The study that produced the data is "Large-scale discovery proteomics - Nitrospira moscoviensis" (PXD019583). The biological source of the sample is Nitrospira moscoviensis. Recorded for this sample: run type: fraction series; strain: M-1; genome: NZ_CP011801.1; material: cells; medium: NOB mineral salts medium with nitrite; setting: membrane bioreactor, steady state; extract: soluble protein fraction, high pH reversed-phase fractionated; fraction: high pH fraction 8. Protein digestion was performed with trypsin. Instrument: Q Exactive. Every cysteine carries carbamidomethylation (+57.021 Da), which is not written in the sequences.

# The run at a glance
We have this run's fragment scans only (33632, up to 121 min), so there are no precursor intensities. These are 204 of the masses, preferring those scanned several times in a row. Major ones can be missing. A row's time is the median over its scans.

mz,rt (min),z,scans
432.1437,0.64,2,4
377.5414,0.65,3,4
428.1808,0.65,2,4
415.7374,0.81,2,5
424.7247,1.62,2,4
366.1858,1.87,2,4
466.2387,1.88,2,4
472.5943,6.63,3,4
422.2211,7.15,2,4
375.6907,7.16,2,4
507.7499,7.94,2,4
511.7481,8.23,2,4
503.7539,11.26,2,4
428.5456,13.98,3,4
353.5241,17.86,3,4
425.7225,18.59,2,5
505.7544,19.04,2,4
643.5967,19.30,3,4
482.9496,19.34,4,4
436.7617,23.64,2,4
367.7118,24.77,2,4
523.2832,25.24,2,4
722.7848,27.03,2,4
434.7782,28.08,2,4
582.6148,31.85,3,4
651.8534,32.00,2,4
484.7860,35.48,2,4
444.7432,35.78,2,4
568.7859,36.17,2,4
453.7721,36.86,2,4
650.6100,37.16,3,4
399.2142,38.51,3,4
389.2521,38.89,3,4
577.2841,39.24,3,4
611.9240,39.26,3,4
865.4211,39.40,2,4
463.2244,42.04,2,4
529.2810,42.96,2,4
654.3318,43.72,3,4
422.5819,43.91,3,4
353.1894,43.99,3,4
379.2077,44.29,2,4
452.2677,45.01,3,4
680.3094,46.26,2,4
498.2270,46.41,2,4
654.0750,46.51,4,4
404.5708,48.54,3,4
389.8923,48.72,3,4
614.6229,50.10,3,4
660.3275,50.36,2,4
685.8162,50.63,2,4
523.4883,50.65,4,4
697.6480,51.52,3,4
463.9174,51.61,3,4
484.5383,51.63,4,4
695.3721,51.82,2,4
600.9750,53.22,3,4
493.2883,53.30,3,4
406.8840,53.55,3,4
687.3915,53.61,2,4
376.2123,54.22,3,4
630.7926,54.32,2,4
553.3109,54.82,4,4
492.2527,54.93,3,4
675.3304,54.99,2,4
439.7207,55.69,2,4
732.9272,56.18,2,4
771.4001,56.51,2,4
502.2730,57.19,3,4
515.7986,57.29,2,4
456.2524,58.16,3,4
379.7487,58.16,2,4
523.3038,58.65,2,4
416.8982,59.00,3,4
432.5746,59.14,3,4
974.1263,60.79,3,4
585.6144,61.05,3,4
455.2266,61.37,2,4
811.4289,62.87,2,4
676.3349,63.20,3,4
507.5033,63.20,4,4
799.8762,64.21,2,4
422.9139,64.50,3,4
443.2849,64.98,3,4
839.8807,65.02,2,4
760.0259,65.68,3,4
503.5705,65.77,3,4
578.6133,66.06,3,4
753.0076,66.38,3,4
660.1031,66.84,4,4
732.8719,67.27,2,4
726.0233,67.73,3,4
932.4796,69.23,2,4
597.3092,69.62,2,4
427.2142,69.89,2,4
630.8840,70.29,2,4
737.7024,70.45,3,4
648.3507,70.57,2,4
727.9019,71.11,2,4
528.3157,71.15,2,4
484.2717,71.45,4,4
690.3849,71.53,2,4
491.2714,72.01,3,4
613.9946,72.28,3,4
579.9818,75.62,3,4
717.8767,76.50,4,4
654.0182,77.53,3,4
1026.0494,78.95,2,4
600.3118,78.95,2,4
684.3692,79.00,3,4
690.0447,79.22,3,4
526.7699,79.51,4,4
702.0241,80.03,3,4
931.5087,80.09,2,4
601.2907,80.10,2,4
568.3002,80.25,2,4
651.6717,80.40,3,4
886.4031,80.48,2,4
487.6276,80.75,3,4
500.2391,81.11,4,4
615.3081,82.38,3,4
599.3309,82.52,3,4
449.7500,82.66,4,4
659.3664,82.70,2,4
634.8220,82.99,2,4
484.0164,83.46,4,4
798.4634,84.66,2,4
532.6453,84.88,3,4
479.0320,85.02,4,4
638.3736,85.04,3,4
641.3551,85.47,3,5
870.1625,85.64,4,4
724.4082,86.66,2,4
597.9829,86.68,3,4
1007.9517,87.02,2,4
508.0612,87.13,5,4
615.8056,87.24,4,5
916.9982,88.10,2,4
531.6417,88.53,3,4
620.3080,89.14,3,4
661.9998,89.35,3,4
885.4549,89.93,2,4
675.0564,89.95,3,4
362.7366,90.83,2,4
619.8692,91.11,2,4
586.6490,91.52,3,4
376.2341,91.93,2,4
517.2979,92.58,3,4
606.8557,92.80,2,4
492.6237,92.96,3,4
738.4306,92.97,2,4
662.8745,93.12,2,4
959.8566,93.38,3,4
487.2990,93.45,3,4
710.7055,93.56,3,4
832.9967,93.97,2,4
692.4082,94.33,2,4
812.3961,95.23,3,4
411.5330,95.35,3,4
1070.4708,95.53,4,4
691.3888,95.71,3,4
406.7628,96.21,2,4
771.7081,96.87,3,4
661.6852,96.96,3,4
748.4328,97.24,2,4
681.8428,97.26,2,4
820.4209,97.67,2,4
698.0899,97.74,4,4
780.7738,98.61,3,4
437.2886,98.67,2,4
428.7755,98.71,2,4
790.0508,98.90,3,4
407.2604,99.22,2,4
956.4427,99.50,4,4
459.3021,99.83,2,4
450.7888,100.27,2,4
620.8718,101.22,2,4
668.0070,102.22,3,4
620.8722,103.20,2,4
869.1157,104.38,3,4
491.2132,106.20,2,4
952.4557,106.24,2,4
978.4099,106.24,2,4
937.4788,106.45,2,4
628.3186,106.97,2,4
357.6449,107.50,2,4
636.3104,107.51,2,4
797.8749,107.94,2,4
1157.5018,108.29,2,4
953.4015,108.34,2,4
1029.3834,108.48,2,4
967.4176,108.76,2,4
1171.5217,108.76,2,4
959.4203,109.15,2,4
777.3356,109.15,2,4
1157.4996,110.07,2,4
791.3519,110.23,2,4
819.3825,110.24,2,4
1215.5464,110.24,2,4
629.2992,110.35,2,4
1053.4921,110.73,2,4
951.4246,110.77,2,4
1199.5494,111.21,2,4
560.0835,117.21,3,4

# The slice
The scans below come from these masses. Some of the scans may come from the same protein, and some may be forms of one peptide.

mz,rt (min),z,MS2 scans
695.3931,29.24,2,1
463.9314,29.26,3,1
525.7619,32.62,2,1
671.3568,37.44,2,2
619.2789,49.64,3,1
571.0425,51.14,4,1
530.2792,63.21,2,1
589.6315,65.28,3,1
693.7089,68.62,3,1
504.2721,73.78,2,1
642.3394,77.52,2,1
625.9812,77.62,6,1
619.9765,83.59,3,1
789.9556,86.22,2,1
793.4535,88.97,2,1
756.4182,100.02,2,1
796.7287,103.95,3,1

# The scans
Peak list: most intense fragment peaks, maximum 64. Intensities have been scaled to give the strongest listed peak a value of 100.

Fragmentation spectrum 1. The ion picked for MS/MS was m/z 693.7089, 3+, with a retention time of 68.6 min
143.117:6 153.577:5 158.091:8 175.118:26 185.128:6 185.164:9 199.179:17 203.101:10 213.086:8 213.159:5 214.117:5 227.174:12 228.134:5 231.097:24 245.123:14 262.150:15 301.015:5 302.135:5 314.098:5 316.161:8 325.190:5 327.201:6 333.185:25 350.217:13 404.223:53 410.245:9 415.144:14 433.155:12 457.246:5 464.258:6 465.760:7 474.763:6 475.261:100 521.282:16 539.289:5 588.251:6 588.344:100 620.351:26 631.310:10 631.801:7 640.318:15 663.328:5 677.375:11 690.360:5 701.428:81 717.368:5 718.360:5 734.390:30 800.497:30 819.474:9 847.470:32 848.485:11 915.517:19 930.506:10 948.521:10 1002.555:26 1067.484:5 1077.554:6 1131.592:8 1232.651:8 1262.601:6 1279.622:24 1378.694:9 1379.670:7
Fragment annotation:
- y5, 475.261
- y6, 588.344
- y7, 701.428
- y4, 404.223
- b9, 847.470
- b8, 734.390
- y8, 800.497
- y10, 1002.555
- y1, 175.118
- b6, 620.351
- y3, 333.185
- int TE, 231.097
- b13, 1279.622
- y9, 915.517
- int LL-CO, 199.179
- b5, 521.282
- b13 2+, 640.318
- y2, 262.150
- y2-NH3, 245.123
- b3, 350.217
- int TESD, 433.155
- int LL, 227.174
- b7, 677.375
- b10, 948.521
- int TE-CO, 203.101
- b10-H2O, 930.506
- b13-H2O 2+, 631.310
- b14, 1378.694
- a2, 185.164
- y1-NH3, 158.091
- int TE-H2O, 213.086
- y3-NH3, 316.161
- y12, 1232.651
- y11, 1131.592
- b10-H2O 2+, 465.760
- b13-NH3 2+, 631.801
- b4, 464.258
- b10 2+, 474.763
- int VGGI, 327.201
- b13-NH3, 1262.601
- int LA, 185.128
- b11, 1077.554
- b8-NH3, 717.368
- y5-H2O, 457.246
- int SDV, 302.135
- b2, 213.159
- b11 2+, 539.289
- int GGI, 228.134
- int GVG, 214.117
Top candidate: VIHNGVGGITESDVLLAAASR
Match probability: 99%
Other contenders: none found

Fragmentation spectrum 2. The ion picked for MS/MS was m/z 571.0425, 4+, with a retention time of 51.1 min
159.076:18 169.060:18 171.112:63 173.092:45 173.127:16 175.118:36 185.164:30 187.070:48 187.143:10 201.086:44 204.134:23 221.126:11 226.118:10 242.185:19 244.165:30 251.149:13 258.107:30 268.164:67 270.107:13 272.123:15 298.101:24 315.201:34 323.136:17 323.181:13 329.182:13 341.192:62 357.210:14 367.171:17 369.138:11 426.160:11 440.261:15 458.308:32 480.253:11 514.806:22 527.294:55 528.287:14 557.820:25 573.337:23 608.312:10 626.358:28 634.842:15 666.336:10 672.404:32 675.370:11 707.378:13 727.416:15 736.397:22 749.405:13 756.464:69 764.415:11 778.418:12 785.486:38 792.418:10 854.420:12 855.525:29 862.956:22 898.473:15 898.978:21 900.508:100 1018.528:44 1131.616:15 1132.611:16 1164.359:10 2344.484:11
Fragment annotation:
- b2, 171.112
- y3, 341.192
- y5, 527.294
- y10, 1018.528
- int AEG, 258.107
- y6, 626.358
- y2, 204.134
- y17 2+, 862.956
- y18 2+ M+1, 898.978
- int TQH, 367.171
- y11 M+1, 1132.611
- y4, 440.261
- y11, 1131.616
- y12 2+, 634.842
- y18 2+, 898.473
- y7, 727.416
- int GGIT, 329.182
- y3-H2O, 323.181
- int ITQH, 480.253
Top candidate: VAEGEAGGITQHIGAYTVSVHGK
Match probability: 99%
Other contenders: none found

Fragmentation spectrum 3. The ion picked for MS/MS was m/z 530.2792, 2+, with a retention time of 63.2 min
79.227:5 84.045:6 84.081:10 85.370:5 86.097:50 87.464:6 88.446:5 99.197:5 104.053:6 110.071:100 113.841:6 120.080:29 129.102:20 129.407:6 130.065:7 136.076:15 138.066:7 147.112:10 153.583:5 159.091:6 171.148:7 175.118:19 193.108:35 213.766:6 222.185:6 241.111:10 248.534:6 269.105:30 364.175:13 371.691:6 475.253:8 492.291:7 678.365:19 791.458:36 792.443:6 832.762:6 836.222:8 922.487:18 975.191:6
Fragment annotation:
- immonium H, 110.071
- immonium L/I, 86.097
- y6, 791.458
- b2, 269.105
- immonium F, 120.080
- y1, 175.118
- y5, 678.365
- y7, 922.487
- b3-H2O, 364.175
- a2, 241.111
- y4, 492.291
- immonium W, 159.091
- immonium M, 104.053
Top candidate: HMLWLGFR
Match probability: 99%
Other contenders: none found

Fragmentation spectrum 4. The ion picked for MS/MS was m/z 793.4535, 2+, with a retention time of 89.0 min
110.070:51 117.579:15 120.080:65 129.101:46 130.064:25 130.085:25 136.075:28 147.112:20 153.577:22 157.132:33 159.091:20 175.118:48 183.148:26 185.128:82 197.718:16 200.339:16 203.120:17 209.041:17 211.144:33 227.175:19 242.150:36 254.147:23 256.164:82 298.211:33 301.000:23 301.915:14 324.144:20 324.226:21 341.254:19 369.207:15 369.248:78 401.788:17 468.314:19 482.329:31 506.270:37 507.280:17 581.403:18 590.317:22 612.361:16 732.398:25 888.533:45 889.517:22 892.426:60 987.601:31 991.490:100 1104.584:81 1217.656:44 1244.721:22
Fragment annotation:
- y10, 991.490
- b3, 256.164
- b2, 185.128
- y11, 1104.584
- b4, 369.248
- y9, 892.426
- y1, 175.118
- y12, 1217.656
- int AGL, 242.150
- int ALL, 298.211
- a2, 157.132
- b5, 482.329
- y8, 732.398
- y6, 590.317
- a4, 341.254
- int LL, 227.175
Top candidate: LAALLIVCAAGLTSGR
Match probability: 99%
Other contenders: none found

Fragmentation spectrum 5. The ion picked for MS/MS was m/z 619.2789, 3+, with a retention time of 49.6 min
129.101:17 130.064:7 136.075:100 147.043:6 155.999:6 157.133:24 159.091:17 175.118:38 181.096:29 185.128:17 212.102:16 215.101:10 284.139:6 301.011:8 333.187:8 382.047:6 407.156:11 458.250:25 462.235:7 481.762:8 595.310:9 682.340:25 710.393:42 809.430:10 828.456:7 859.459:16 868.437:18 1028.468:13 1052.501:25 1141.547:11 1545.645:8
Fragment annotation:
- immonium Y, 136.075
- y1, 175.118
- y3, 458.250
- y5, 682.340
- y7, 868.437
- immonium W, 159.091
- y8, 1028.468
- b3, 407.156
- int DV, 215.101
- y4, 595.310
- int PW, 284.139
Top candidate: YQDVGTYCSVSHPWR with an M+1 precursor
Match probability: 99%
Other contenders: none found

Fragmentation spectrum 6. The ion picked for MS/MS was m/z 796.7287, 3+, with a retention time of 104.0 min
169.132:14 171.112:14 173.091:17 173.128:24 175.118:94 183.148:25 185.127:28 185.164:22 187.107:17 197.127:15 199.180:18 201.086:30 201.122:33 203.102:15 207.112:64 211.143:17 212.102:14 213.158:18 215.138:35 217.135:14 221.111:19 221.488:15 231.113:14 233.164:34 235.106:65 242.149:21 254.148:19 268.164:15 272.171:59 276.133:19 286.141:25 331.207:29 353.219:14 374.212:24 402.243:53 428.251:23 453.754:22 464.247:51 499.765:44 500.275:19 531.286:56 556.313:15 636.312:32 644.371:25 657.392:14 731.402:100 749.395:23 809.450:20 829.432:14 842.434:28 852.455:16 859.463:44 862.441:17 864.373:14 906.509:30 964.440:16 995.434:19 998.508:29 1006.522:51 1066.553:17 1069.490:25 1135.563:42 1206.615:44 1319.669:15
Fragment annotation:
- y7, 731.402
- y1, 175.118
- b2, 235.106
- a2, 207.112
- y5, 531.286
- y4, 402.243
- y9, 1006.522
- y8, 859.463
- y11, 1206.615
- y10, 1135.563
- int LT, 215.138
- int SI, 201.122
- int EA, 201.086
- y3, 331.207
- int AL, 185.127
- y8-NH3, 842.434
- y6, 644.371
- b10, 1069.490
- int SI-CO, 173.128
- int FQ, 276.133
- int EA-CO, 173.091
- int LT-H2O, 197.127
- y12, 1319.669
Top candidate: AYLTGFSEEALAEFQSIEAGVR
Match probability: 99%
Other contenders: none found

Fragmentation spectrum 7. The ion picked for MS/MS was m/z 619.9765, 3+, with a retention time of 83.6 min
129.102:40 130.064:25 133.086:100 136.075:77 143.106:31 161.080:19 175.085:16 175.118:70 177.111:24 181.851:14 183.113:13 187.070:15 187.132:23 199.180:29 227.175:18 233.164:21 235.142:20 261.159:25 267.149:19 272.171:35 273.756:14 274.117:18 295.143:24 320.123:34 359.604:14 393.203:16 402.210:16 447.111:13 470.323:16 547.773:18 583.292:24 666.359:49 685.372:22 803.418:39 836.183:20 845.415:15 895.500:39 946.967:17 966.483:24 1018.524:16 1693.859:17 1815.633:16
Fragment annotation:
- immonium Y, 136.075
- y1, 175.118
- y5, 666.359
- y6, 803.418
- b3, 320.123
- y7, 966.483
- y10 2+, 583.292
- y9 2+, 547.773
- y6 2+, 402.210
- y6-H2O 2+, 393.203
Top candidate: GDFFLLAGAYHTVYQR
Match probability: 90%
Other contenders: none found

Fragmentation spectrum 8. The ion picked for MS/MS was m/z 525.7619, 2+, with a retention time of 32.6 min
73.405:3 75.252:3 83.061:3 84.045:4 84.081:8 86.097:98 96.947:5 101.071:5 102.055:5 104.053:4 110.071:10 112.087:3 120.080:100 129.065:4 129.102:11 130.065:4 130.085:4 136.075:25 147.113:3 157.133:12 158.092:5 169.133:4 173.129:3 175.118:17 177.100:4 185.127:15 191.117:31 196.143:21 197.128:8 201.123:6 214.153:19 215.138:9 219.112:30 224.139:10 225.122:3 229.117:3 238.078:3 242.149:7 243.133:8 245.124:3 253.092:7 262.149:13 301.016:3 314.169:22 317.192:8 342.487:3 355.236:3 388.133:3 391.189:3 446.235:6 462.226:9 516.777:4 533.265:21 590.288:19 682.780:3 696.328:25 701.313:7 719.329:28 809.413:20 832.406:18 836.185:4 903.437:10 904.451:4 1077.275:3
Fragment annotation:
- immonium F, 120.080
- immonium L/I, 86.097
- a2, 191.117
- b2, 219.112
- y6, 719.329
- int AIE, 314.169
- y5, 590.288
- y7, 832.406
- y1, 175.118
- int AI, 185.127
- y2, 262.149
- int AI-CO, 157.133
- y8, 903.437
- int IE-CO, 215.138
- y4, 462.226
- int IE, 243.133
- y6-H2O, 701.313
- immonium Q, 101.071
- y1-NH3, 158.092
- immonium E, 102.055
- immonium E-H2O, 84.045
- y2-NH3, 245.124
- int IE-H2O, 225.122
- immonium R-NH3, 112.087
- y3, 391.189
Top candidate: FAIEQAESR
Match probability: 99%
Other contenders: none found
Likely also present: QLLYSEAAR (2+, m/z 525.78): b2 242.149, y3 317.192, y4 446.235, y5 533.265, y6 696.328, y7 809.413

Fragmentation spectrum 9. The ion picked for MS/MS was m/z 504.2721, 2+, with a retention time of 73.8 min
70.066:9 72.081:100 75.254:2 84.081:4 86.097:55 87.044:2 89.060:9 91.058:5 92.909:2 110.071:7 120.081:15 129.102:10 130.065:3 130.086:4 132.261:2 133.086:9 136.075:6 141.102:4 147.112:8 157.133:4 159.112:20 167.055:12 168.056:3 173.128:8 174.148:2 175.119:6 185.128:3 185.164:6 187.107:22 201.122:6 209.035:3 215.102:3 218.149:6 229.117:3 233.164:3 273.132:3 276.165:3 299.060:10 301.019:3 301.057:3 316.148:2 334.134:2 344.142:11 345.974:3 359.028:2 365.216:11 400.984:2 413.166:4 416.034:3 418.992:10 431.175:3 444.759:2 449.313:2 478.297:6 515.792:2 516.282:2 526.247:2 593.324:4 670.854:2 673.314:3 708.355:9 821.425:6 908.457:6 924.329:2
Fragment annotation:
- immonium V, 72.081
- immonium L/I, 86.097
- b2, 187.107
- a2, 159.112
- immonium F, 120.081
- int LDD, 344.142
- y3, 365.216
- y1-H2O, 129.102
- y6, 708.355
- y1, 147.112
- y2-NH3, 201.122
- y7, 821.425
- y8, 908.457
- y4, 478.297
- y2, 218.149
- immonium K-NH3, 84.081
- y1-NH3, 130.086
- y5, 593.324
- int SLDD, 431.175
- int LD, 229.117
- int SLD, 316.148
Top candidate: VSLDDLFAK
Match probability: 99%
Other contenders: none found

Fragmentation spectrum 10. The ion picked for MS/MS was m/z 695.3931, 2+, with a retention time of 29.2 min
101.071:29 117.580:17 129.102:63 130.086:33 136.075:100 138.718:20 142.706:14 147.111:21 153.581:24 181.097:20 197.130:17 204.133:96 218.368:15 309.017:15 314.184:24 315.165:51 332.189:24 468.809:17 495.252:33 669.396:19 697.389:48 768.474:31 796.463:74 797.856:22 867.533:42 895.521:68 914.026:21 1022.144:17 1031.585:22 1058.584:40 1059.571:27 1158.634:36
Fragment annotation:
- immonium Y, 136.075
- y2, 204.133
- b7, 796.463
- b8, 895.521
- y1-H2O, 129.102
- y3-NH3, 315.165
- b6, 697.389
- a8, 867.533
- b9, 1058.584
- y1-NH3, 130.086
- y4, 495.252
- immonium Q, 101.071
- y3, 332.189
- y1, 147.111
- a6, 669.396
Top candidate: VIRDNVVVYQGK
Match probability: 99%
Other contenders: none found

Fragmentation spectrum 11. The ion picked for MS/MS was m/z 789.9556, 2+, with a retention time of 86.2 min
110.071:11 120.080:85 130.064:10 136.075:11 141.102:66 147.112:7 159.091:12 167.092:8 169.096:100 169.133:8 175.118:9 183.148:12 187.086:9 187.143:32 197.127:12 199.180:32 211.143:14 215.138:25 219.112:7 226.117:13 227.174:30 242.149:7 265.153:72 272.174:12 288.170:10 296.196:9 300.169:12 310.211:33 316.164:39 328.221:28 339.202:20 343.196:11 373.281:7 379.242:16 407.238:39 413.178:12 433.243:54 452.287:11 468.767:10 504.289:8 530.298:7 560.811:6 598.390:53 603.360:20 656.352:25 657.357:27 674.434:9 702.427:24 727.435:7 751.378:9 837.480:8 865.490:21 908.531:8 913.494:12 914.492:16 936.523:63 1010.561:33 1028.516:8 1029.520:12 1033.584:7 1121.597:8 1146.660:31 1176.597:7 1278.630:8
Fragment annotation:
- immonium F, 120.080
- y2, 265.153
- b9, 936.523
- y4, 433.243
- int PAF, 316.164
- b4, 407.238
- b11, 1146.660
- b7, 702.427
- b8, 865.490
- b6, 603.360
- a4, 379.242
- immonium H, 110.071
- immonium Y, 136.075
- b9 2+, 468.767
- a7, 674.434
- int PVV, 296.196
- a9, 908.531
- b5, 504.289
- int PVVYA, 530.298
- b10, 1033.584
Top candidate: VIGHPVVYAPLPAFV
Match probability: 99%
Other contenders: none found
Likely also present: LITIQPWEPQLIK (2+, m/z 789.96): y1 147.112, b2 227.174, b3 328.221, y3 373.281, y5 598.390, y6 727.435, y8 1010.561

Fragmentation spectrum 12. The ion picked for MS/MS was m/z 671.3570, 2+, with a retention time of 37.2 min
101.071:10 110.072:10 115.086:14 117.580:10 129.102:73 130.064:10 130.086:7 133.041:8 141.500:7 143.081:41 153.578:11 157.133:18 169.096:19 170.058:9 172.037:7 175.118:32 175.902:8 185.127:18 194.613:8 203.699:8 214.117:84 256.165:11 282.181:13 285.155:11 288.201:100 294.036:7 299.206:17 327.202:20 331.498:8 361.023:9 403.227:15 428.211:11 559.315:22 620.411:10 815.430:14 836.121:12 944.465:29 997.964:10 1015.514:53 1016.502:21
Fragment annotation:
- y2, 288.201
- b3, 214.117
- y9, 1015.514
- b2, 143.081
- y1, 175.118
- y8, 944.465
- y5, 559.315
- b4, 327.202
- int AL-CO, 157.133
- int AL, 185.127
- a4, 299.206
- y3, 403.227
- y7, 815.430
- a2, 115.086
- int AAL, 256.165
- int QGV, 285.155
- immonium Q, 101.071
Top candidate: AAALAEQQGVDIR
Match probability: 99%
Other contenders: none found

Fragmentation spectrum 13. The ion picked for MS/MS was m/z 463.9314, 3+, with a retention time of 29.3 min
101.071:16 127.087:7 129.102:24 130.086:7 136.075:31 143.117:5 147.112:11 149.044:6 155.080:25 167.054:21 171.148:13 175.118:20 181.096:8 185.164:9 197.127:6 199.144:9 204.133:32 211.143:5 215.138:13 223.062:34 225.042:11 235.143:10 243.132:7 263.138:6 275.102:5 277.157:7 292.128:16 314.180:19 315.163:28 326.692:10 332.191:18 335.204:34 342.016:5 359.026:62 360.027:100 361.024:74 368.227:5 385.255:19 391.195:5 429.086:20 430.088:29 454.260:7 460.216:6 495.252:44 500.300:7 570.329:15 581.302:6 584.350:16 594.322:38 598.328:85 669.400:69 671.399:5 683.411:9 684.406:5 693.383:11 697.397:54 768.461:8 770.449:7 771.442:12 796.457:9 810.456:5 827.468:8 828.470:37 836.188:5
The same neutral mass as scan 10, at another charge and at about the same time. Shared peaks include scan 10's b6, b7, y1, y2, y3 and y4.
Fragment annotation:
- b5, 598.328
- a6, 669.400
- b6, 697.397
- y4, 495.252
- y5, 594.322
- y2, 204.133
- immonium Y, 136.075
- y3-NH3, 315.163
- y1-H2O, 129.102
- y3-H2O, 314.180
- y3, 332.191
- immonium Q, 101.071
- a5, 570.329
- y1, 147.112
- y6, 693.383
- a2, 185.164
- b7, 796.457
- y1-NH3, 130.086
- b5-NH3, 581.302
- int VYQ, 391.195
Top candidate: VIRDNVVVYQGK
Match probability: 99%
Other contenders: none found

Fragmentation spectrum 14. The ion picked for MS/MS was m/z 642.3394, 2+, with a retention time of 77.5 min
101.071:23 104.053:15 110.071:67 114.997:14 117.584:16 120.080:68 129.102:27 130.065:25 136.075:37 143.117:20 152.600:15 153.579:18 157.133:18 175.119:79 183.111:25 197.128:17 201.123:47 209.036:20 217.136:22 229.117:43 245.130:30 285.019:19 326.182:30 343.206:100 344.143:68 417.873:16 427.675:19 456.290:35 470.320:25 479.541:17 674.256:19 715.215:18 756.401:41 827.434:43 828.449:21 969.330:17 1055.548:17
Fragment annotation:
- y3, 343.206
- y1, 175.119
- b3, 344.143
- a2, 201.123
- b2, 229.117
- y4, 456.290
- y3-NH3, 326.182
- y9, 1055.548
Top candidate: LDDLANWIPAR
Match probability: 99%
Other contenders: none found

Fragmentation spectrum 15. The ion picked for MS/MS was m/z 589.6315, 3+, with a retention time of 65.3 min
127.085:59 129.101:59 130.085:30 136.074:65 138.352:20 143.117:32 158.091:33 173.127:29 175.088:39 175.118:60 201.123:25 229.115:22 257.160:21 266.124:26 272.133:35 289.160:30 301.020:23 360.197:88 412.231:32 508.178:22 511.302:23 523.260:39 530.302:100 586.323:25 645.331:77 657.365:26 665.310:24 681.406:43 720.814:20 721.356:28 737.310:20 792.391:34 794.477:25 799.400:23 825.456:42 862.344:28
Fragment annotation:
- y6, 530.302
- y4, 360.197
- y7, 645.331
- y1, 175.118
- y11 2+, 523.260
- y3-NH3, 272.133
- b8, 792.391
- y1-NH3, 158.091
- a2, 143.117
- y3, 289.160
- b7, 721.356
- int HQ, 266.124
- int LD-CO, 201.123
- int LD, 229.115
Top candidate: GLHQDGLADTLDGLAGGR with an M+1 precursor
Match probability: 90%
Other contenders: none found

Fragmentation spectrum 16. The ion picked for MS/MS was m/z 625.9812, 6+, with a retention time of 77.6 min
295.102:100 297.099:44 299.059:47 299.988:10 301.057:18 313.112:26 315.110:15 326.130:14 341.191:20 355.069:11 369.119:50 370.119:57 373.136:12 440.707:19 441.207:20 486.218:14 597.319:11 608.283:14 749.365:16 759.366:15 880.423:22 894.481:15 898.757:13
Fragment annotation:
- y8, 880.423
- y3, 341.191
- y8 2+ M+1, 441.207
- y8 2+, 440.707
- y7, 749.365
- b5, 486.218
- b4, 373.136
- y11 2+, 597.319
Top candidate: AGEDLLQDVVDTGGEERPEPRPPVVTIMGHVDHGK with an M+1 precursor
Match probability: 60%
Other contenders: something else 40%

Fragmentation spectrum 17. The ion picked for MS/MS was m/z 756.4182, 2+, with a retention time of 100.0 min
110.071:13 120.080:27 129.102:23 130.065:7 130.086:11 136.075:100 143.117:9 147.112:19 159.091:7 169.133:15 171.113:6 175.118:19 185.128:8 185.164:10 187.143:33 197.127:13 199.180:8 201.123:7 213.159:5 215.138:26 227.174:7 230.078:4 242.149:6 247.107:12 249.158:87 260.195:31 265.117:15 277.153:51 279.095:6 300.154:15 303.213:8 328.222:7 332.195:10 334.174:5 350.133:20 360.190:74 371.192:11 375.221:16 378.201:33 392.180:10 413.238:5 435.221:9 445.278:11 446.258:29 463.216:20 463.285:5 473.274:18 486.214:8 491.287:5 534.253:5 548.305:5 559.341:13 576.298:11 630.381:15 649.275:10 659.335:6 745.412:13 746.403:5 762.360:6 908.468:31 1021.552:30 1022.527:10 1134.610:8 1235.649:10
Fragment annotation:
- immonium Y, 136.075
- a2, 249.158
- b3-H2O, 360.190
- b2, 277.153
- b3, 378.201
- int TI-CO, 187.143
- y2, 260.195
- y8, 908.468
- y9, 1021.552
- y4, 446.258
- int TI, 215.138
- y1-H2O, 129.102
- int IYDA, 463.216
- int YDA, 350.133
- y1, 147.112
- b4-H2O, 473.274
- y3, 375.221
- y6, 630.381
- int DAI, 300.154
- int YT, 265.117
- y7, 745.412
- int TI-H2O, 197.127
- y5, 559.341
- int YT-H2O, 247.107
- y1-NH3, 130.086
- int DAIA, 371.192
- int IYD, 392.180
- int II-CO, 199.180
- int AI, 185.128
- int TII, 328.222
- int II, 227.174
- int YD, 279.095
- b4, 491.287
- a4, 463.285
- int IADI, 413.238
Top candidate: LYTIIYDAIADIK
Match probability: 99%
Other contenders: none found

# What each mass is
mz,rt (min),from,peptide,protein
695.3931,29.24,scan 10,VIRDNVVVYQGK,infB
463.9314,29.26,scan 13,VIRDNVVVYQGK,infB
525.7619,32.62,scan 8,FAIEQAESR,cobD
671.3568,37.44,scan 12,AAALAEQQGVDIR,infB
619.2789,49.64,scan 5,YQDVGTYCSVSHPWR with an M+1 precursor,Uncharacterized protein (A0A0K2G7S2)
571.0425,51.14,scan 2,VAEGEAGGITQHIGAYTVSVHGK,infB
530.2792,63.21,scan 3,HMLWLGFR,Uncharacterized protein (A0A0K2G7S2)
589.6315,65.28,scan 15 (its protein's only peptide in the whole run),GLHQDGLADTLDGLAGGR with an M+1 precursor,cobS (rests on one peptide)
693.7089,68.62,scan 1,VIHNGVGGITESDVLLAAASR,infB
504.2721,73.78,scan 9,VSLDDLFAK,infB
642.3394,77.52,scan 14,LDDLANWIPAR,cobD
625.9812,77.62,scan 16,AGEDLLQDVVDTGGEERPEPRPPVVTIMGHVDHGK with an M+1 precursor (uncertain),"infB, if the peptide is right"
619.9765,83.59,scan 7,GDFFLLAGAYHTVYQR,Uncharacterized protein (A0A0K2G7S2)
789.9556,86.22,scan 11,VIGHPVVYAPLPAFV,Uncharacterized protein (A0A0K2G7S2)
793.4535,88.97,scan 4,LAALLIVCAAGLTSGR,cobD
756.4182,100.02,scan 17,LYTIIYDAIADIK,infB
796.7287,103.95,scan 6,AYLTGFSEEALAEFQSIEAGVR,Uncharacterized protein (A0A0K2G7S2)

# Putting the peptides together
- Scans 1, 2, 9, 10, 12, 13 and 17: 6 peptides of Translation initiation factor IF-2 (infB, A0A0K2GJQ7). These scans cover residues 364-386, 620-628, 668-688, 702-727 and 779-790 of its 838 residues. Scan 16 may belong here too.
- Scans 3, 5, 6, 7 and 11: 5 peptides of Uncharacterized protein (NITMOv2_0585, A0A0K2G7S2). These scans cover residues 75-105, 117-124, 236-257 and 339-353 of its 353 residues.
- Scans 4, 8 and 14: 3 peptides of Cobalamin biosynthesis protein CobD (cobD, A0A0K2GBL2). These scans cover residues 71-79 and 201-227 of its 318 residues.